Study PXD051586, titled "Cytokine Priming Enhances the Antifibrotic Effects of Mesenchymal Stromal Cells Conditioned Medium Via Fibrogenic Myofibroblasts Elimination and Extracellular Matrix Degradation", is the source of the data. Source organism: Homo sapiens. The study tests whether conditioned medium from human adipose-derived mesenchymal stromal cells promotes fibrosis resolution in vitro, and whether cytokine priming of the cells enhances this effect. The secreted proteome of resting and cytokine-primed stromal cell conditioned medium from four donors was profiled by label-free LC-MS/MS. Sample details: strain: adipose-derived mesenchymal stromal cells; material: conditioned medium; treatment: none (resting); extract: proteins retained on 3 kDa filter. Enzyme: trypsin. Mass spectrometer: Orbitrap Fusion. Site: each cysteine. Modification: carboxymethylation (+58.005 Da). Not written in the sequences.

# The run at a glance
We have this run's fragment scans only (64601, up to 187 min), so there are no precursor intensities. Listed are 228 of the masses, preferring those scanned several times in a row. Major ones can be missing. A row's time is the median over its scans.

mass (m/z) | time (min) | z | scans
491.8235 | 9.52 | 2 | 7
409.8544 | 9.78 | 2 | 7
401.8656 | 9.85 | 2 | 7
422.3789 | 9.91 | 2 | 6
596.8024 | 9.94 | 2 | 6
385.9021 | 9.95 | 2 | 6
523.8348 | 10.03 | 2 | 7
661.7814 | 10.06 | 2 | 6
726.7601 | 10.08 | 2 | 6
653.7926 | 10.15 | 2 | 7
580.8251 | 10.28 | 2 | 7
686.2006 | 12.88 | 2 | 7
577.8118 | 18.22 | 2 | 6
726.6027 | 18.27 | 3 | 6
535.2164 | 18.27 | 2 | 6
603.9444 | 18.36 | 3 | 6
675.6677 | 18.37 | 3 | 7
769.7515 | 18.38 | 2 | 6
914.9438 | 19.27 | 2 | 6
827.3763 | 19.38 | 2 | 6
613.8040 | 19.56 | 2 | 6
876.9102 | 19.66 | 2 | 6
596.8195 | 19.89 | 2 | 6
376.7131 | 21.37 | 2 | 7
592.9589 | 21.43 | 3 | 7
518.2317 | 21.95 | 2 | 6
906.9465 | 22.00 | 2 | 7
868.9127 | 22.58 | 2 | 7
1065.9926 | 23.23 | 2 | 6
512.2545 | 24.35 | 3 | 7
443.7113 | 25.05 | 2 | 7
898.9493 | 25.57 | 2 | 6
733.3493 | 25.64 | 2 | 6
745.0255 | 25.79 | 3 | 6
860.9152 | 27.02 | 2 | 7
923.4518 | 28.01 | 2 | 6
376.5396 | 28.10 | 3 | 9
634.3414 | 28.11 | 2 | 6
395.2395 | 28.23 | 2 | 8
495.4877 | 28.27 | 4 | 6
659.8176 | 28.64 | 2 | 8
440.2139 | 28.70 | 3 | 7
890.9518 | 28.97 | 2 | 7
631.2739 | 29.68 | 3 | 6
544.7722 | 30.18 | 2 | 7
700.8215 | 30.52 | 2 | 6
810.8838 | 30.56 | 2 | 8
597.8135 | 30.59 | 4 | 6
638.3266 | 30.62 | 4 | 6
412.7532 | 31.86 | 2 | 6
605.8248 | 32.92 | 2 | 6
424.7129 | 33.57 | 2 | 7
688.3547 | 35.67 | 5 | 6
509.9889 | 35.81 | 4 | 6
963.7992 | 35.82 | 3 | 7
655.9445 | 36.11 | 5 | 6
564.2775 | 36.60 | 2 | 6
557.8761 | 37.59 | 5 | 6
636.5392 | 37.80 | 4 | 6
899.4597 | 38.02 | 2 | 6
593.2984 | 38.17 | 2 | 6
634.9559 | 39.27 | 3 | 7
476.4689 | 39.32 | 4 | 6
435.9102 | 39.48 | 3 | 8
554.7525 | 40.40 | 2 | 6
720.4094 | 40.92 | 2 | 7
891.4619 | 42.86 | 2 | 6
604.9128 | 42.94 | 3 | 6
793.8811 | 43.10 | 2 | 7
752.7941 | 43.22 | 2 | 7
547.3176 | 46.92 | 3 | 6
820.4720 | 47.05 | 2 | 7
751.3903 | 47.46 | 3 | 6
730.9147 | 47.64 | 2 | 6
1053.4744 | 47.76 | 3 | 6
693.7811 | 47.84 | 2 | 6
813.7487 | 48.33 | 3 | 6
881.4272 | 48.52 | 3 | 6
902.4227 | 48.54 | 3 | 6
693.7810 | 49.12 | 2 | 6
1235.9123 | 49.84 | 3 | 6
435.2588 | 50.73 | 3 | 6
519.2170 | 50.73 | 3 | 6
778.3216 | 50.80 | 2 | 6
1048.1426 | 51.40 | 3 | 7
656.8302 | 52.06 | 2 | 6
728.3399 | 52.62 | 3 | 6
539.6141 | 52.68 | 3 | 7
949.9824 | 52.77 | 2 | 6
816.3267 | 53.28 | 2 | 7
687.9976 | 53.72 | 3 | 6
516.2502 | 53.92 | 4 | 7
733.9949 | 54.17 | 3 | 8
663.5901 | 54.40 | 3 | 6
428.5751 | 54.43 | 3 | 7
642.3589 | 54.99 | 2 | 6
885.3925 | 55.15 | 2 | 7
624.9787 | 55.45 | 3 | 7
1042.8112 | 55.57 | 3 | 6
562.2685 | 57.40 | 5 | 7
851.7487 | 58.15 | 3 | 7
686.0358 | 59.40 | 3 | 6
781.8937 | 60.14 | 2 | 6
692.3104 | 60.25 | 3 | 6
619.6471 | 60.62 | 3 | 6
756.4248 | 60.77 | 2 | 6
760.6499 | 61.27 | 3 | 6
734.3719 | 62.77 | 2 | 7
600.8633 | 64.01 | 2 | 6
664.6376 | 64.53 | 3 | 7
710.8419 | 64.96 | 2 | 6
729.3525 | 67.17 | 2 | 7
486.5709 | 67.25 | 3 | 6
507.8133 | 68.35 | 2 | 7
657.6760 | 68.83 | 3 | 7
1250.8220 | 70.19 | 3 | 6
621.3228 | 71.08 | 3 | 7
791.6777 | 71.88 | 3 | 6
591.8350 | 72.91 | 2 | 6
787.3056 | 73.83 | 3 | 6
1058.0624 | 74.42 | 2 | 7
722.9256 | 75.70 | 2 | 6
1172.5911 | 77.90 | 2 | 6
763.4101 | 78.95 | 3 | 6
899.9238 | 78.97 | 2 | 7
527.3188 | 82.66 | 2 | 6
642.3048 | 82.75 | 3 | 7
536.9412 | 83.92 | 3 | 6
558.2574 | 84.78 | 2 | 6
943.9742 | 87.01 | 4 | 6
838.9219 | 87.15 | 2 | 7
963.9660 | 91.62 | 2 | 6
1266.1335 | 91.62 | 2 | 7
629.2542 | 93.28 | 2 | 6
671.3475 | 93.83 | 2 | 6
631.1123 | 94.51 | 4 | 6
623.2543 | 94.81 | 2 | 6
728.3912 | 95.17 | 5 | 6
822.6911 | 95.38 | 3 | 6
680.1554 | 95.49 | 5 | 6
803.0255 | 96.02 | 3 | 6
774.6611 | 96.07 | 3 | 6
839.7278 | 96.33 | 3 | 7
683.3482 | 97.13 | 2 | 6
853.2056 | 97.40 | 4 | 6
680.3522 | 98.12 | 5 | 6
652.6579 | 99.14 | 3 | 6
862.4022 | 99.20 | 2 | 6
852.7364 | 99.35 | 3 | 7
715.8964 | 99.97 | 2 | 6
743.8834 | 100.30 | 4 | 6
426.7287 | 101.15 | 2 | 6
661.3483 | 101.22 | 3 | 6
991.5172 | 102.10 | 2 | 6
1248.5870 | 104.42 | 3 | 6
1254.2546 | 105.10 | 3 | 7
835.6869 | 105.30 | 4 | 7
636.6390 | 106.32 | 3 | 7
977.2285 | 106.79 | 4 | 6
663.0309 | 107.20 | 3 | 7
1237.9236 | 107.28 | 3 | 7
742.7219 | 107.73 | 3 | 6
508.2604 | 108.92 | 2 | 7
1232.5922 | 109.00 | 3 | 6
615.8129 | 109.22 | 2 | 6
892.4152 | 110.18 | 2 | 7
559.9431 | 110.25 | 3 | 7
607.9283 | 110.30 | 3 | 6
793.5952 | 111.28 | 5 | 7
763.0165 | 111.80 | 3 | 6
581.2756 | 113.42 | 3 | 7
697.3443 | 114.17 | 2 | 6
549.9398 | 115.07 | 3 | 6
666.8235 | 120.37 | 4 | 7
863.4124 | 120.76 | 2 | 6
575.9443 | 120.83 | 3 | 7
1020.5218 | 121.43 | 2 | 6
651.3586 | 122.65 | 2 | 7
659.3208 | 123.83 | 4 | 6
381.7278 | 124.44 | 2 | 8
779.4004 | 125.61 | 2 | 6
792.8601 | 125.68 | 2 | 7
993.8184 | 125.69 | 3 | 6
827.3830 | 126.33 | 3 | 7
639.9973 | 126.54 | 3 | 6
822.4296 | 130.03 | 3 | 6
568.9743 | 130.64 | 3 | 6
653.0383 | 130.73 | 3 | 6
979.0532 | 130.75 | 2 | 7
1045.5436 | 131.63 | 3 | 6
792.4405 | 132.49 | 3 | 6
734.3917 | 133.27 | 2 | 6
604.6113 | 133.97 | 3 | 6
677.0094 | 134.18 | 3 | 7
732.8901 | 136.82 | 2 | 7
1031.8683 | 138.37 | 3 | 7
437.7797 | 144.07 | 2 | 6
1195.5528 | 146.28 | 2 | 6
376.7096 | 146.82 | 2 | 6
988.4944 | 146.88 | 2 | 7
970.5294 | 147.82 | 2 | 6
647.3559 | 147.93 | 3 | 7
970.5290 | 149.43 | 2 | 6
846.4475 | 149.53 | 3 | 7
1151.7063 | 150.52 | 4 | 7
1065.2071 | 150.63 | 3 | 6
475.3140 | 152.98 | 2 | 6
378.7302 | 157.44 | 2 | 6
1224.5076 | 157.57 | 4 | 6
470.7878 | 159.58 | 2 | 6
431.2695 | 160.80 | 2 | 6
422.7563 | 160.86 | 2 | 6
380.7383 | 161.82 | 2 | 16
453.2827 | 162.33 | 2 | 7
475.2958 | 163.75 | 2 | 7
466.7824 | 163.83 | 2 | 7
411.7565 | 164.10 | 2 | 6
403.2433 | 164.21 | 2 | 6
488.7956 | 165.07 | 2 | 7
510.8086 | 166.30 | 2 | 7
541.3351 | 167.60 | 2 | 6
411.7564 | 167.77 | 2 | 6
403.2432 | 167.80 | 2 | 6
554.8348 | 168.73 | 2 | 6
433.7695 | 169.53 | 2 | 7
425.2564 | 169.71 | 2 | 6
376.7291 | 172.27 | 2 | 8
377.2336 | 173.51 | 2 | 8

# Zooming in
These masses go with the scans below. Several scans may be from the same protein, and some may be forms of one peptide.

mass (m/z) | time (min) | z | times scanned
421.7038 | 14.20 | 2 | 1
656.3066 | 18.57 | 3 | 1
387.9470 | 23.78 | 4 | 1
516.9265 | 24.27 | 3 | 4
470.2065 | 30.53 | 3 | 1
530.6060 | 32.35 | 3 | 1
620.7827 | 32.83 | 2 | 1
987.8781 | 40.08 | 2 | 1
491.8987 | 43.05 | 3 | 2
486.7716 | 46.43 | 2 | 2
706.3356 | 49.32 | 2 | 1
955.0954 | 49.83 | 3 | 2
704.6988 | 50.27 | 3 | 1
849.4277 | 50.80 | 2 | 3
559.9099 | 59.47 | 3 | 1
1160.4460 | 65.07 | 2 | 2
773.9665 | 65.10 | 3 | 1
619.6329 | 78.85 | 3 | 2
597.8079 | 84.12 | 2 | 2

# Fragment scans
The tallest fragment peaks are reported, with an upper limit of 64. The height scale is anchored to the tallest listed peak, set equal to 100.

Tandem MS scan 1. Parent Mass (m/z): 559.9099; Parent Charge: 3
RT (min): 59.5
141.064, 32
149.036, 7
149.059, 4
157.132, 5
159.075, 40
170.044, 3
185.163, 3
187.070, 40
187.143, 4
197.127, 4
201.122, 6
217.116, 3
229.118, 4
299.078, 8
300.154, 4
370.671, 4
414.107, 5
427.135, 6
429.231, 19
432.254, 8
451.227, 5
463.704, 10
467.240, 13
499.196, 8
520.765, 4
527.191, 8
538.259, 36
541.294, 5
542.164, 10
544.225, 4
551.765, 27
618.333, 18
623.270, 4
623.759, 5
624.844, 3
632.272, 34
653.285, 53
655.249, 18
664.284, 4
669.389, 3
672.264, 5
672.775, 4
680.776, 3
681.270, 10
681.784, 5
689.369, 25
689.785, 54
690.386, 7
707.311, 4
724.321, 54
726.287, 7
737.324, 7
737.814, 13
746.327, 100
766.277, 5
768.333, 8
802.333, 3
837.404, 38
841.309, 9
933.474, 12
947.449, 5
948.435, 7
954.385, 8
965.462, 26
Match: GELDCHQLADSFRE 99%
Source protein: Insulin-like growth factor-binding protein 4 (IGFBP4, P22692)
Labelled peaks:
- 159.08: a2
- 187.07: b2
- 201.12: internal LD-CO
- 229.12: internal LD
- 299.08: internal CH
- 300.15: b3
- 414.11: internal DCH
- 427.14: internal CHQ
- 451.23: y3
- 527.19: internal LDCH
- 538.26: y4
- 542.16: internal DCHQ
- 551.77: y9++
- 623.27: y10-H2O++
- 623.76: y10-NH3++
- 632.27: y10++
- 653.29: y5
- 680.78: y11-H2O++
- 681.27: y11-NH3++
- 689.79: y11++
- 724.32: y6
- 737.32: y12-H2O++
- 737.81: y12-NH3++
- 746.33: y12++
- 802.33: y13-NH3++
- 837.40: y7
- 841.31: b7
- 947.45: y8-H2O
- 948.44: y8-NH3
- 954.39: b8
- 965.46: y8

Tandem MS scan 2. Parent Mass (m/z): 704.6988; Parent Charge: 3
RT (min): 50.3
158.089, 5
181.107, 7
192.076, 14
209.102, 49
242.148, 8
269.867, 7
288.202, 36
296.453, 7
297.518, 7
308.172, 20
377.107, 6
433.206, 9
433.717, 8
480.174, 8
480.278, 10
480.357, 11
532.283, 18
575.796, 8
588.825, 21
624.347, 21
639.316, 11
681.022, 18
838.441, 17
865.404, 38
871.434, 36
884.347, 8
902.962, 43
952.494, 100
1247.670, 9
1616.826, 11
Match: AHVETLRQQLAPYSDDLR 90%
Source protein: Apolipoprotein A-I (APOA1, P15497, Bos taurus), a common contaminant
Labelled peaks:
- 181.11: a2
- 209.10: b2
- 242.15: internal QL
- 288.20: y2
- 308.17: b3
- 433.21: y7++
- 532.28: b9++
- 588.83: b10++
- 624.35: b11++
- 681.02: y17+++
- 838.44: y14++
- 865.40: y7
- 902.96: y15++
- 952.49: y16++
- 1247.67: b11

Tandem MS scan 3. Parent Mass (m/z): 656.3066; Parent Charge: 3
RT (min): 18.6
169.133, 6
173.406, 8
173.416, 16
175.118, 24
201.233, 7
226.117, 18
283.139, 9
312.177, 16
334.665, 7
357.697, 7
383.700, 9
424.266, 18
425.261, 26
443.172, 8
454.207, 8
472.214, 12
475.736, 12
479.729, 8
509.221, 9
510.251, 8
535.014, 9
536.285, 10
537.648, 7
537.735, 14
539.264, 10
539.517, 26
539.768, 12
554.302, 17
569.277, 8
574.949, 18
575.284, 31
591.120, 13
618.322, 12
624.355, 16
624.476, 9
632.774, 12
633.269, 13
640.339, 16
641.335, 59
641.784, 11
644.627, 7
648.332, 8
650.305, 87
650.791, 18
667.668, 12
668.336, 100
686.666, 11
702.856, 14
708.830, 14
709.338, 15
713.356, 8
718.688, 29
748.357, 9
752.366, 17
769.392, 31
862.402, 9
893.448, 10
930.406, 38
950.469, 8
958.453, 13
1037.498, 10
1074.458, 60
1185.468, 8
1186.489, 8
Match: EDARPVPQGSCQSELHR 99%
Source protein: Insulin-like growth factor-binding protein 4 (IGFBP4, P22692)
Labelled peaks:
- 175.12: y1
- 226.12: internal PQ
- 283.14: internal PQG
- 312.18: y2
- 424.27: internal ARPV
- 425.26: y3
- 454.21: b4-H2O
- 472.21: b4
- 475.74: b9++
- 509.22: y8++
- 510.25: b10-H2O++
- 537.74: y9++
- 554.30: y4
- 574.95: y15+++
- 575.28: y15+++ isotope
- 640.34: a6
- 641.34: y5
- 641.78: y11-NH3++
- 650.31: parent-H2O+++
- 668.34: b6
- 748.36: y13++
- 752.37: y6-NH3
- 769.39: y6
- 893.45: b8
- 930.41: y7
- 950.47: b9
- 1037.50: b10
- 1074.46: y9

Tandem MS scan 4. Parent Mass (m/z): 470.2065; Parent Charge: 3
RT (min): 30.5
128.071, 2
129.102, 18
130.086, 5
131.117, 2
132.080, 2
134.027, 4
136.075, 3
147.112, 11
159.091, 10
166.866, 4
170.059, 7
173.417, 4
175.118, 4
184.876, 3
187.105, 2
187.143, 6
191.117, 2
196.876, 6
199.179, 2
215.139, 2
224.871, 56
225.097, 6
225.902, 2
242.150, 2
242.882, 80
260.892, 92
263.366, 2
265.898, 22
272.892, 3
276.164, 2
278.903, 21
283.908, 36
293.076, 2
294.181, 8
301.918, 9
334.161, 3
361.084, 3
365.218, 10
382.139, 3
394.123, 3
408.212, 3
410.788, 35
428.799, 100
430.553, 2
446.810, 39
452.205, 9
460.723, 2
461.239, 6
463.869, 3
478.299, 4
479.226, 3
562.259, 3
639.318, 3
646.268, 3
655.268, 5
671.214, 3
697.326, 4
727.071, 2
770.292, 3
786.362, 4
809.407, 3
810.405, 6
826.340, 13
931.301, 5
Match: VSHSEDDCLAFK 90%
Source protein: Complement C3 (C3, P01024)
Labelled peaks:
- 129.10: y1-H2O
- 130.09: y1-NH3
- 147.11: y1
- 187.11: b2
- 294.18: y2
- 365.22: y3
- 478.30: y4
- 639.32: y5
- 646.27: y11-H2O++
- 655.27: b6
- 770.29: b7
- 931.30: b8

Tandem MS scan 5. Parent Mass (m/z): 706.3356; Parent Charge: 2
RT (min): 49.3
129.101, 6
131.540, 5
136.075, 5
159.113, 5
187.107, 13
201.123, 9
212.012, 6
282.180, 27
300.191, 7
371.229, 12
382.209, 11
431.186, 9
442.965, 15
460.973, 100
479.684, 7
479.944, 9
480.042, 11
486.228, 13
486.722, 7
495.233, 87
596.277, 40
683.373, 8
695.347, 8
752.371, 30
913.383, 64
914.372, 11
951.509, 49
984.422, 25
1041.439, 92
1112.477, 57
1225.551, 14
Match: VSLAGACGVGGYGSR 99%
Source protein: Keratin, type II cytoskeletal 5 (KRT5, P13647) (or a close relative), a common contaminant
Labelled peaks:
- 136.08: immonium Y
- 159.11: a2
- 187.11: b2
- 201.12: internal SL
- 282.18: b3-H2O
- 300.19: b3
- 371.23: b4
- 596.28: y6
- 695.35: y7
- 752.37: y8
- 913.38: y9
- 984.42: y10
- 1041.44: y11
- 1112.48: y12
- 1225.55: y13

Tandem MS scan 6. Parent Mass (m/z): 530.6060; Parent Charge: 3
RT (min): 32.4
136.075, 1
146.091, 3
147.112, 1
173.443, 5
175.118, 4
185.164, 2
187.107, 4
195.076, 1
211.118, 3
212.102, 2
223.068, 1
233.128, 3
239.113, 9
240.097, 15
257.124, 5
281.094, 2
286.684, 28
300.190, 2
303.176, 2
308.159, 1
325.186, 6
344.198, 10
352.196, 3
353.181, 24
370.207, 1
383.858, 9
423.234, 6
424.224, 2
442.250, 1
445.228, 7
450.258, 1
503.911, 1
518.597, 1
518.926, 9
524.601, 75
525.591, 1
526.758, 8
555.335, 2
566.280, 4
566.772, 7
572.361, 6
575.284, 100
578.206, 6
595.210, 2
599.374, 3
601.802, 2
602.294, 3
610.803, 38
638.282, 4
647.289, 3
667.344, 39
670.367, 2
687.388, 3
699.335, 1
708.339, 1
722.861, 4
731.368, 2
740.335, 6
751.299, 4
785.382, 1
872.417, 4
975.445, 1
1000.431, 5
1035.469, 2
Match: QQLAPYSDDLRQR 99%
Source protein: Apolipoprotein A-I (APOA1, P15497, Bos taurus), a common contaminant
Labelled peaks:
- 136.08: immonium Y
- 175.12: y1
- 239.11: b2-H2O
- 240.10: b2-NH3
- 257.12: b2
- 286.68: y4++
- 303.18: y2
- 344.20: y5++
- 352.20: b3-H2O
- 353.18: b3-NH3
- 370.21: b3
- 423.23: b4-H2O
- 442.25: y3-NH3
- 445.23: y7++
- 524.60: parent-H2O+++
- 526.76: y8++
- 555.34: y4-NH3
- 566.28: y9-H2O++
- 566.77: y9-NH3++
- 572.36: y4
- 575.28: y9++
- 578.21: internal PYSDD
- 601.80: y10-H2O++
- 602.29: y10-NH3++
- 610.80: y10++
- 667.34: y11++
- 670.37: y5-NH3
- 687.39: y5
- 722.86: y12-NH3++
- 731.37: y12++
- 785.38: y6-NH3
- 872.42: y7-NH3
- 1000.43: b9-H2O

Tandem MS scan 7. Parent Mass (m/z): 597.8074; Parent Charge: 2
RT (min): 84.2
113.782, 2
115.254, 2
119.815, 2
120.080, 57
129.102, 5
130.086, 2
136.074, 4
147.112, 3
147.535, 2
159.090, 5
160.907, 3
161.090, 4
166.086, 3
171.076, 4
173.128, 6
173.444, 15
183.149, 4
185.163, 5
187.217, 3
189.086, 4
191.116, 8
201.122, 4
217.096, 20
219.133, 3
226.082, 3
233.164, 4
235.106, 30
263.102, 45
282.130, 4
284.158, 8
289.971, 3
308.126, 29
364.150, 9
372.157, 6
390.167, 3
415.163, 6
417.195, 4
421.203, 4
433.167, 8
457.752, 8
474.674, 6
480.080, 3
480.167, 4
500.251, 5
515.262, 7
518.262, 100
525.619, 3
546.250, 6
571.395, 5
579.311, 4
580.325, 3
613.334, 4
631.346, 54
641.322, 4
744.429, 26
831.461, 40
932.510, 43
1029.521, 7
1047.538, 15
Match: FDTSILPICK 99%
Source protein: Testican-1 (SPOCK1, Q08629) (or a close relative)
Labelled peaks:
- 120.08: immonium F
- 129.10: y1-H2O
- 130.09: y1-NH3
- 147.11: y1
- 161.09: internal TS-CO
- 171.08: internal TS-H2O
- 173.13: internal SI-CO
- 189.09: internal TS
- 201.12: internal SI
- 235.11: a2
- 263.10: b2
- 308.13: y2
- 364.15: b3
- 372.16: internal PIC
- 417.20: internal DTSI
- 433.17: b4-H2O
- 457.75: y8-H2O++
- 500.25: y4-H2O
- 515.26: y9-H2O++
- 518.26: y4
- 546.25: b5-H2O
- 631.35: y5
- 744.43: y6
- 831.46: y7
- 932.51: y8
- 1029.52: y9-H2O
- 1047.54: y9

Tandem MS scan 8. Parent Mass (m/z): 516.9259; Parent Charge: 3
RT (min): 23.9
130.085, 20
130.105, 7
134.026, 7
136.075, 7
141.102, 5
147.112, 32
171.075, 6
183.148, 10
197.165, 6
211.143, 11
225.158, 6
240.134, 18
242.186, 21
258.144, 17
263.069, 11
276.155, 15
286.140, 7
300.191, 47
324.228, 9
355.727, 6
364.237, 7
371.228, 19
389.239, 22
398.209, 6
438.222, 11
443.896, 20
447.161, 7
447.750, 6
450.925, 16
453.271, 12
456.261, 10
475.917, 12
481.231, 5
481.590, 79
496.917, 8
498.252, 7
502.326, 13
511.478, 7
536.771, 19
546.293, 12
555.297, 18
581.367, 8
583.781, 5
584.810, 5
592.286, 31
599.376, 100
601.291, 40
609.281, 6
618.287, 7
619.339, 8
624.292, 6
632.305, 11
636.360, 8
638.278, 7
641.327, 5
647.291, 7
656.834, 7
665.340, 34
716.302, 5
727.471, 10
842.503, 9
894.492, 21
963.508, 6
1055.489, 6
Match: LKECCEKPLLEK 99%
Source protein: Albumin (ALB, P02768)
Labelled peaks:
- 130.09: y1-NH3
- 147.11: y1
- 225.16: b2-NH3
- 242.19: b2
- 258.14: y2-H2O
- 276.16: y2
- 300.19: y5++
- 324.23: internal PLL
- 355.73: y6-NH3++
- 364.24: y6++
- 371.23: b3
- 389.24: y3
- 453.27: internal PLLE
- 502.33: y4
- 581.37: y5-H2O
- 599.38: y5
- 727.47: y6

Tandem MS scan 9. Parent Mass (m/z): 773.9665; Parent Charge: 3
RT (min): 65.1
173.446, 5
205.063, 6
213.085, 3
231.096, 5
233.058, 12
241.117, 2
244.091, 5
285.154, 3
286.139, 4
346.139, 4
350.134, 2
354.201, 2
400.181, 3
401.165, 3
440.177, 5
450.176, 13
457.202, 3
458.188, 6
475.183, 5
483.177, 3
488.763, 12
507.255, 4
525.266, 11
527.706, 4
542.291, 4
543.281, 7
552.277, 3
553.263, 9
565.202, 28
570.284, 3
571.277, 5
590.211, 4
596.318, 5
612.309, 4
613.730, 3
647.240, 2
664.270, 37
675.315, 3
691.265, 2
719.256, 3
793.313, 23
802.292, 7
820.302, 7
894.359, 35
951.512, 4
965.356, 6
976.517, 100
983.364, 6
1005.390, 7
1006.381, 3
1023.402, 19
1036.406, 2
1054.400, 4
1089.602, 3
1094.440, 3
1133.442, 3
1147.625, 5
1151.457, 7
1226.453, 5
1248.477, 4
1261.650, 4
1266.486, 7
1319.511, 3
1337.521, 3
Match: CALEDETYADGAETEVDCNR 99%
Source protein: Follistatin-related protein 1 (FSTL1, Q12841)
Labelled peaks:
- 205.06: a2
- 213.09: internal ET-H2O
- 231.10: internal ET
- 233.06: b2
- 244.09: internal ADG
- 346.14: b3
- 350.13: internal YAD
- 450.18: y3
- 475.18: b4
- 565.20: y4
- 590.21: b5
- 647.24: y5-NH3
- 664.27: y5
- 719.26: b6
- 793.31: y6
- 802.29: b7-H2O
- 820.30: b7
- 894.36: y7
- 965.36: b8-H2O
- 983.36: b8
- 1005.39: y8-H2O
- 1006.38: y8-NH3
- 1023.40: y8
- 1054.40: b9
- 1094.44: y9
- 1133.44: y10-H2O
- 1151.46: y10
- 1226.45: b11
- 1248.48: y11-H2O
- 1266.49: y11
- 1319.51: y12-H2O
- 1337.52: y12

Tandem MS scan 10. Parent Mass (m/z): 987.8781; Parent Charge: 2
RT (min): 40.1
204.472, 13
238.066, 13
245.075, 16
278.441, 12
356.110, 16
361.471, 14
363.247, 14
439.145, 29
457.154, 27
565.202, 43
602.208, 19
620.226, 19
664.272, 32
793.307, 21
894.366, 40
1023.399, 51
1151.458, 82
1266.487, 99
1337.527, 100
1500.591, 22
Relative to scan 9, the neutral mass is about 345.14 Da lighter. Shared peaks include that scan's y4, y5, y6, y7, y8, y10, y11 and y12. Shifted by that mass: scan 9's b5 to 245.08 (b2 here).
Match: EDETYADGAETEVDCNR 99%
Source protein: Follistatin-related protein 1 (FSTL1, Q12841)
Labelled peaks:
- 245.08: b2
- 356.11: b3-H2O
- 457.15: b4-H2O
- 565.20: y4
- 620.23: b5-H2O
- 664.27: y5
- 793.31: y6
- 894.37: y7
- 1023.40: y8
- 1151.46: y10
- 1266.49: y11
- 1337.53: y12
- 1500.59: y13

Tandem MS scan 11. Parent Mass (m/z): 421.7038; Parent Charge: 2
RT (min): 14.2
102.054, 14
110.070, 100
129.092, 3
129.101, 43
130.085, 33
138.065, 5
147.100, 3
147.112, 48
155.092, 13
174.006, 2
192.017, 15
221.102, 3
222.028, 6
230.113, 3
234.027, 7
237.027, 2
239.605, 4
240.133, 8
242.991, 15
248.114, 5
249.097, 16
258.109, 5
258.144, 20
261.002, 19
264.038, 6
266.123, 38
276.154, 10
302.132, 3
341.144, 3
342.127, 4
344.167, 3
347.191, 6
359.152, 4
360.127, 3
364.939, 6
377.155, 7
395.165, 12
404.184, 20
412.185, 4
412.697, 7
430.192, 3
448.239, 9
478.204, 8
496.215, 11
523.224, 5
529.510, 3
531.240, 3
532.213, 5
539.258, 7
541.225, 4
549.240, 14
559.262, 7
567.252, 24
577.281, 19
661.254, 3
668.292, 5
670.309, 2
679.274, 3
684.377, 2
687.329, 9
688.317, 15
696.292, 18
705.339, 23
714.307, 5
Match: HQETAEK 99%
Source protein: Follistatin-related protein 1 (FSTL1, Q12841)
Labelled peaks:
- 102.05: immonium E
- 110.07: immonium H
- 129.10: y1-H2O
- 130.09: y1-NH3
- 147.11: y1
- 230.11: internal QE-CO
- 239.61: b4-H2O++
- 248.11: b2-H2O
- 249.10: b2-NH3
- 258.11: internal QE
- 258.14: y2-H2O
- 266.12: b2
- 276.15: y2
- 302.13: internal ETA
- 341.14: internal QET-H2O
- 344.17: y6-H2O++
- 347.19: y3
- 359.15: internal QET
- 377.16: b3-H2O
- 395.17: b3
- 412.70: parent-H2O++
- 430.19: internal QETA
- 448.24: y4
- 478.20: b4-H2O
- 496.22: b4
- 539.26: a5
- 549.24: b5-H2O
- 567.25: b5
- 577.28: y5
- 687.33: y6-H2O
- 688.32: y6-NH3
- 696.29: b6
- 705.34: y6

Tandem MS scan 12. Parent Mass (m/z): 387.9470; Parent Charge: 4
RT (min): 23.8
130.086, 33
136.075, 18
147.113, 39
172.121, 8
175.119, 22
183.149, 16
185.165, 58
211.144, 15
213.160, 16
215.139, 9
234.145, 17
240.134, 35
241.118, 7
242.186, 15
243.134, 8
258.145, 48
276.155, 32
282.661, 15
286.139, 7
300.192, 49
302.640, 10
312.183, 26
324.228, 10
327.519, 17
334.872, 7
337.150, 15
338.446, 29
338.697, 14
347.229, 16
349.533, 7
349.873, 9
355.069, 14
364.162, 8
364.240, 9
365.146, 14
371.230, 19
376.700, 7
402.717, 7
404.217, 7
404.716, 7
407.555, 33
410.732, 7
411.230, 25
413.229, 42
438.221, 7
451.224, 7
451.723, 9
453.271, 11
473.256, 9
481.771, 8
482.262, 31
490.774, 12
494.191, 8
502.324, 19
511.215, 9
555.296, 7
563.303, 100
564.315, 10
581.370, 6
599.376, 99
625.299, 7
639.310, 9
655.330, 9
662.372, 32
The same neutral mass as scan 8, at another charge and at about the same time. The peaks in common include scan 8's b2, b3, y1, y2, y4, y5, y5++ and y6++.
Match: LKECCEKPLLEK 99%
Source protein: Albumin (ALB, P02768)
Labelled peaks:
- 130.09: y1-NH3
- 147.11: y1
- 242.19: b2
- 258.15: y2-H2O
- 276.16: y2
- 300.19: y5++
- 324.23: internal PLL
- 364.24: y6++
- 371.23: b3
- 453.27: internal PLLE
- 502.32: y4
- 581.37: y5-H2O
- 599.38: y5

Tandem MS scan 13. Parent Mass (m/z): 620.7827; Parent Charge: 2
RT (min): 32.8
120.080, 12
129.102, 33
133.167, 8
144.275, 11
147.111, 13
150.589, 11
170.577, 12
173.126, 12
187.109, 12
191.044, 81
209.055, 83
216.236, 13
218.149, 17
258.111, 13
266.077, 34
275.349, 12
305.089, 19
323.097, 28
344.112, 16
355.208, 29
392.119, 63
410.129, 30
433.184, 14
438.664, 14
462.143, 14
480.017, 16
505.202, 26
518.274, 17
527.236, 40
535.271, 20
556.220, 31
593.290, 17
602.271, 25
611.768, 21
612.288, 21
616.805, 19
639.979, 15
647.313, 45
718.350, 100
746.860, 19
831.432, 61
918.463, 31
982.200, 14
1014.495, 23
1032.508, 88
Match: EGGGSLAEYHAK with a sodium ion in place of a proton (+21.982 Da) (unlocalised) 90%
Source protein: Apolipoprotein A-I (APOA1, P15497, Bos taurus), a common contaminant
Labelled peaks:
- 129.10: y1-H2O
- 147.11: y1
- 191.04: b2-H2O
- 209.06: b2
- 218.15: y2
- 266.08: b3
- 305.09: b4-H2O
- 323.10: b4
- 355.21: y3
- 392.12: b5-H2O
- 410.13: b5
- 505.20: b6-H2O
- 518.27: y4
- 611.77: parent-H2O++
- 647.31: y5
- 718.35: y6
- 831.43: y7
- 918.46: y8
- 1014.50: y10-H2O
- 1032.51: y10

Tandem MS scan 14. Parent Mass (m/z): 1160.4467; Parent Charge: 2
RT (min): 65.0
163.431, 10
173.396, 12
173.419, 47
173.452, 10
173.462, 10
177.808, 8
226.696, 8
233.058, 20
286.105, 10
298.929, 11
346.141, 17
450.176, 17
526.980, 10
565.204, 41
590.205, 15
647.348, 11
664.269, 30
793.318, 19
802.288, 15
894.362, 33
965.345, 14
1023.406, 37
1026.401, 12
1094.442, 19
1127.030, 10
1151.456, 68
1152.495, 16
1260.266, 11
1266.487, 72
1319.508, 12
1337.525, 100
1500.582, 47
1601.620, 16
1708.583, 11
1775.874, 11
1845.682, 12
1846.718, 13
The same neutral mass as scan 9, at another charge and at about the same time. Recurring here: scan 9's y5, y6, y7, y8, y9, y10, y11 and y12.
Match: CALEDETYADGAETEVDCNR 99%
Source protein: Follistatin-related protein 1 (FSTL1, Q12841)
Labelled peaks:
- 233.06: b2
- 346.14: b3
- 450.18: y3
- 565.20: y4
- 590.21: b5
- 664.27: y5
- 793.32: y6
- 802.29: b7-H2O
- 894.36: y7
- 965.35: b8-H2O
- 1023.41: y8
- 1094.44: y9
- 1151.46: y10
- 1266.49: y11
- 1319.51: y12-H2O
- 1337.53: y12
- 1500.58: y13
- 1601.62: y14
- 1845.68: y16

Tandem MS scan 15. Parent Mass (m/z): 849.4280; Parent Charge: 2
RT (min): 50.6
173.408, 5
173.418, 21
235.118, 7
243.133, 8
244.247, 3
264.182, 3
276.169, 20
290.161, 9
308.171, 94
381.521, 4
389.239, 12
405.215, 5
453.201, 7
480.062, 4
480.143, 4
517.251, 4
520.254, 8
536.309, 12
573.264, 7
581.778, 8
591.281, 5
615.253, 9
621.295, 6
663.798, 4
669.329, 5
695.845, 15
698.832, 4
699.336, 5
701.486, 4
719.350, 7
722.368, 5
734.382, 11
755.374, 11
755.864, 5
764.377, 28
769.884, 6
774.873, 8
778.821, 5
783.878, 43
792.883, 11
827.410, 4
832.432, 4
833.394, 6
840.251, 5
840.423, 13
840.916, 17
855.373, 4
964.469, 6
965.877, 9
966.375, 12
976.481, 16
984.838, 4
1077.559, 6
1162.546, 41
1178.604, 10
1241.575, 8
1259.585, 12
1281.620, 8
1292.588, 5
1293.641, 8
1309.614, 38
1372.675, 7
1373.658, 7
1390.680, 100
Match: LGHPDTLNQGEFKEL 99%
Source protein: Protein S100-A9 (S100A9, P06702)
Labelled peaks:
- 235.12: internal HP
- 243.13: y2-H2O
- 276.17: internal FK
- 290.16: b3-H2O
- 308.17: b3
- 389.24: y3
- 405.22: internal EFK
- 517.25: b10++
- 520.25: b5
- 536.31: y4
- 573.26: b11-NH3++
- 581.78: b11++
- 621.30: b6
- 695.85: y12++
- 719.35: b13++
- 722.37: y6
- 734.38: b7
- 755.37: y13-H2O++
- 755.86: y13-NH3++
- 764.38: y13++
- 774.87: b14-H2O++
- 783.88: b14++
- 792.88: y14++
- 833.39: y7-NH3
- 840.42: parent-H2O++
- 840.92: parent-NH3++
- 964.47: y8
- 976.48: b9
- 1077.56: y9
- 1162.55: b11
- 1178.60: y10
- 1281.62: a12
- 1292.59: b12-NH3
- 1293.64: y11
- 1309.61: b12
- 1372.68: y12-H2O
- 1373.66: y12-NH3
- 1390.68: y12

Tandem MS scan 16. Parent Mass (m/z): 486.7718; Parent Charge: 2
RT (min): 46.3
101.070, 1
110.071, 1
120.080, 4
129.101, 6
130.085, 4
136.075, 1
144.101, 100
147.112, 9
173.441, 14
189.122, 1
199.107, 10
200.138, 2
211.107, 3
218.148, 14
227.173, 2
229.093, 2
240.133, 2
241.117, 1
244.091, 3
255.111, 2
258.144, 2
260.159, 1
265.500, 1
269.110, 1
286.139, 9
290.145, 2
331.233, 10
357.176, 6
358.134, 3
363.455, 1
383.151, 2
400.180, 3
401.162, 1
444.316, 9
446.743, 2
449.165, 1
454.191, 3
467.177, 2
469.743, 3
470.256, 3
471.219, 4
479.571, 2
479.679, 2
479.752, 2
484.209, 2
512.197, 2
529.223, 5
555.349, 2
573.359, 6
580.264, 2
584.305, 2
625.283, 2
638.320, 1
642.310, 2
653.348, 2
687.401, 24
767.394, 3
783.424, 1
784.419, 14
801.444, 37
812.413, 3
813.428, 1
Match: VGENEIIAK 99%
Source protein: U6 snRNA (guanine-N(2))-methyltransferase THUMPD2 (THUMPD2, Q9BTF0)
Labelled peaks:
- 129.10: a2
- 130.09: y1-NH3
- 147.11: y1
- 200.14: y2-H2O
- 218.15: y2
- 258.14: a3
- 286.14: b3
- 331.23: y3
- 357.18: internal NEI
- 383.15: b4-NH3
- 400.18: b4
- 444.32: y4
- 470.26: internal NEII
- 512.20: b5-NH3
- 529.22: b5
- 555.35: y5-H2O
- 573.36: y5
- 625.28: b6-NH3
- 642.31: b6
- 687.40: y6

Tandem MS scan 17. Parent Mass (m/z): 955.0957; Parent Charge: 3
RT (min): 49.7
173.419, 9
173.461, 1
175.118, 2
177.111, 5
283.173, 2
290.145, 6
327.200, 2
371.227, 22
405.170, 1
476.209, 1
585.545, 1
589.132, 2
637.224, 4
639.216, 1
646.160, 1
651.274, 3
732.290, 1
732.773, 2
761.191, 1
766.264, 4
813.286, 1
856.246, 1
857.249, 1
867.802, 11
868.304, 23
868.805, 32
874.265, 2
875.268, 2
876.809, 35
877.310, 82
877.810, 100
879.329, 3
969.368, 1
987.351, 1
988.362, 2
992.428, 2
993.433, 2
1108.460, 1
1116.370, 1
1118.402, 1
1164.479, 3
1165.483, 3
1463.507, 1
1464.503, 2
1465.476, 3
Match: LVTDLTKVHTECCHGDLLECADDR as its M+3 isotope 90%
Source protein: Albumin (ALB, P02768)
Labelled peaks:
- 175.12: y1
- 290.15: y2
- 405.17: y3
- 476.21: y4
- 589.13: internal ECCH
- 637.22: y5
- 651.27: y11++
- 766.26: y6
- 867.80: y14-H2O++
- 868.30: y14-NH3++
- 868.81: y14-NH3++ isotope
- 876.81: y14++
- 877.31: y14++ isotope
- 877.81: y14++ 2nd isotope
- 987.35: y16-NH3++
- 992.43: y8
- 993.43: y8 isotope
- 1164.48: y10
- 1165.48: y10 isotope

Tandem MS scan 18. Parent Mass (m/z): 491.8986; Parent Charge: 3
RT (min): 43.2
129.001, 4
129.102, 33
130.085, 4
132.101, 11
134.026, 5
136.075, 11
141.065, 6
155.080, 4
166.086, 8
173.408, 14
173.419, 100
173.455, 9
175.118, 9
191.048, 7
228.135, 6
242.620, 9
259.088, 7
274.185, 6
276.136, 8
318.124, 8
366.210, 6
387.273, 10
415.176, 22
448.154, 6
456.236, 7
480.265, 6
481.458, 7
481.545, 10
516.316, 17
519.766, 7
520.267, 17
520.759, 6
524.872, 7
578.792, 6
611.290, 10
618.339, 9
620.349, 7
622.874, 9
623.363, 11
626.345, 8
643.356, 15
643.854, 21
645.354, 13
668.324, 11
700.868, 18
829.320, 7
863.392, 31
Match: CRPPVGCEELVR 99%
Source protein: Insulin-like growth factor-binding protein 4 (IGFBP4, P22692)
Labelled peaks:
- 134.03: a1
- 175.12: y1
- 274.19: y2
- 318.12: b2
- 387.27: y3
- 415.18: b3
- 516.32: y4
- 578.79: y10++
- 611.29: b5
- 645.35: y5
- 668.32: b6
- 829.32: b7
- 863.39: y7

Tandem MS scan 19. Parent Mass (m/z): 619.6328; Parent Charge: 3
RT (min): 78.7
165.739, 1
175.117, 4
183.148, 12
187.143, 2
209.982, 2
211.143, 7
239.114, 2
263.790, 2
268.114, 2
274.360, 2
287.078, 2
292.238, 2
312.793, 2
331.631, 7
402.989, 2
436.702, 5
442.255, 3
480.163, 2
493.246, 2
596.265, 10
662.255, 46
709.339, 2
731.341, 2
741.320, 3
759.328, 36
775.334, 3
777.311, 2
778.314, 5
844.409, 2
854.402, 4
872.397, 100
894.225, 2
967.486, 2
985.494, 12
Match: THEDLYIIPIPNCDR 99%
Source protein: Insulin-like growth factor-binding protein 4 (IGFBP4, P22692)
Labelled peaks:
- 175.12: y1
- 183.15: internal IP-CO
- 211.14: internal IP
- 239.11: b2
- 331.63: y5++
- 436.70: y7++
- 493.25: b8++
- 596.27: b5
- 662.26: y5
- 741.32: b6-H2O
- 759.33: b6
- 775.33: y6
- 854.40: b7-H2O
- 872.40: y7
- 967.49: b8-H2O
- 985.49: b8

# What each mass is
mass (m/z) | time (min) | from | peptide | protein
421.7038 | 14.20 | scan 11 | HQETAEK | FSTL1
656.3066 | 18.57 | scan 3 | EDARPVPQGSCQSELHR | IGFBP4
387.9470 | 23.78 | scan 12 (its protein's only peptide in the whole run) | LKECCEKPLLEK | ALB (rests on one peptide)
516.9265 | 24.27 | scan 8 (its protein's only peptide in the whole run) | LKECCEKPLLEK | ALB (rests on one peptide)
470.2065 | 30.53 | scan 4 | VSHSEDDCLAFK | C3
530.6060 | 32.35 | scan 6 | QQLAPYSDDLRQR | APOA1 of Bos taurus, a contaminant
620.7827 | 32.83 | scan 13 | EGGGSLAEYHAK + a sodium ion in place of a proton (+21.982 Da) (site open) | APOA1 of Bos taurus, a contaminant
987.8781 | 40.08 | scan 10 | EDETYADGAETEVDCNR | FSTL1
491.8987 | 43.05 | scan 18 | CRPPVGCEELVR | IGFBP4
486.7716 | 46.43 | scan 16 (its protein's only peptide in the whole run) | VGENEIIAK | THUMPD2 (rests on one peptide)
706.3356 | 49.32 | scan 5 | VSLAGACGVGGYGSR | KRT5 (or a close relative), a contaminant
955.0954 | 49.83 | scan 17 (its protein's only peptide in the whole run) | LVTDLTKVHTECCHGDLLECADDR as its M+3 isotope | ALB (rests on one peptide)
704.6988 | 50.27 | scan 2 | AHVETLRQQLAPYSDDLR | APOA1 of Bos taurus, a contaminant
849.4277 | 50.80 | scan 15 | LGHPDTLNQGEFKEL | S100A9
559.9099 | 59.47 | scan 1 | GELDCHQLADSFRE | IGFBP4
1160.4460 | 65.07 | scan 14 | CALEDETYADGAETEVDCNR | FSTL1
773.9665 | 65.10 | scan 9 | CALEDETYADGAETEVDCNR | FSTL1
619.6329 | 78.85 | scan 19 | THEDLYIIPIPNCDR | IGFBP4
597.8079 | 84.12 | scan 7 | FDTSILPICK | SPOCK1 (or a close relative)

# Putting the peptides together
- Scans 1, 3, 18 and 19: 4 peptides of Insulin-like growth factor-binding protein 4 (IGFBP4, P22692). These scans cover residues 38-49, 164-180, 192-206 and 245-258 of its 258 residues.
- Scans 2, 6 and 13: 3 peptides of Apolipoprotein A-I (APOA1, P15497, Bos taurus), a common contaminant. These scans cover residues 177-196 and 206-217 of its 265 residues.
- Scans 8, 12 and 17: 2 peptides of Albumin (ALB, P02768). These scans cover residues 258-281 and 299-310 of its 609 residues.
- Scans 9, 10, 11 and 14: 3 peptides of Follistatin-related protein 1 (FSTL1, Q12841). These scans cover residues 233-252 and 293-299 of its 308 residues.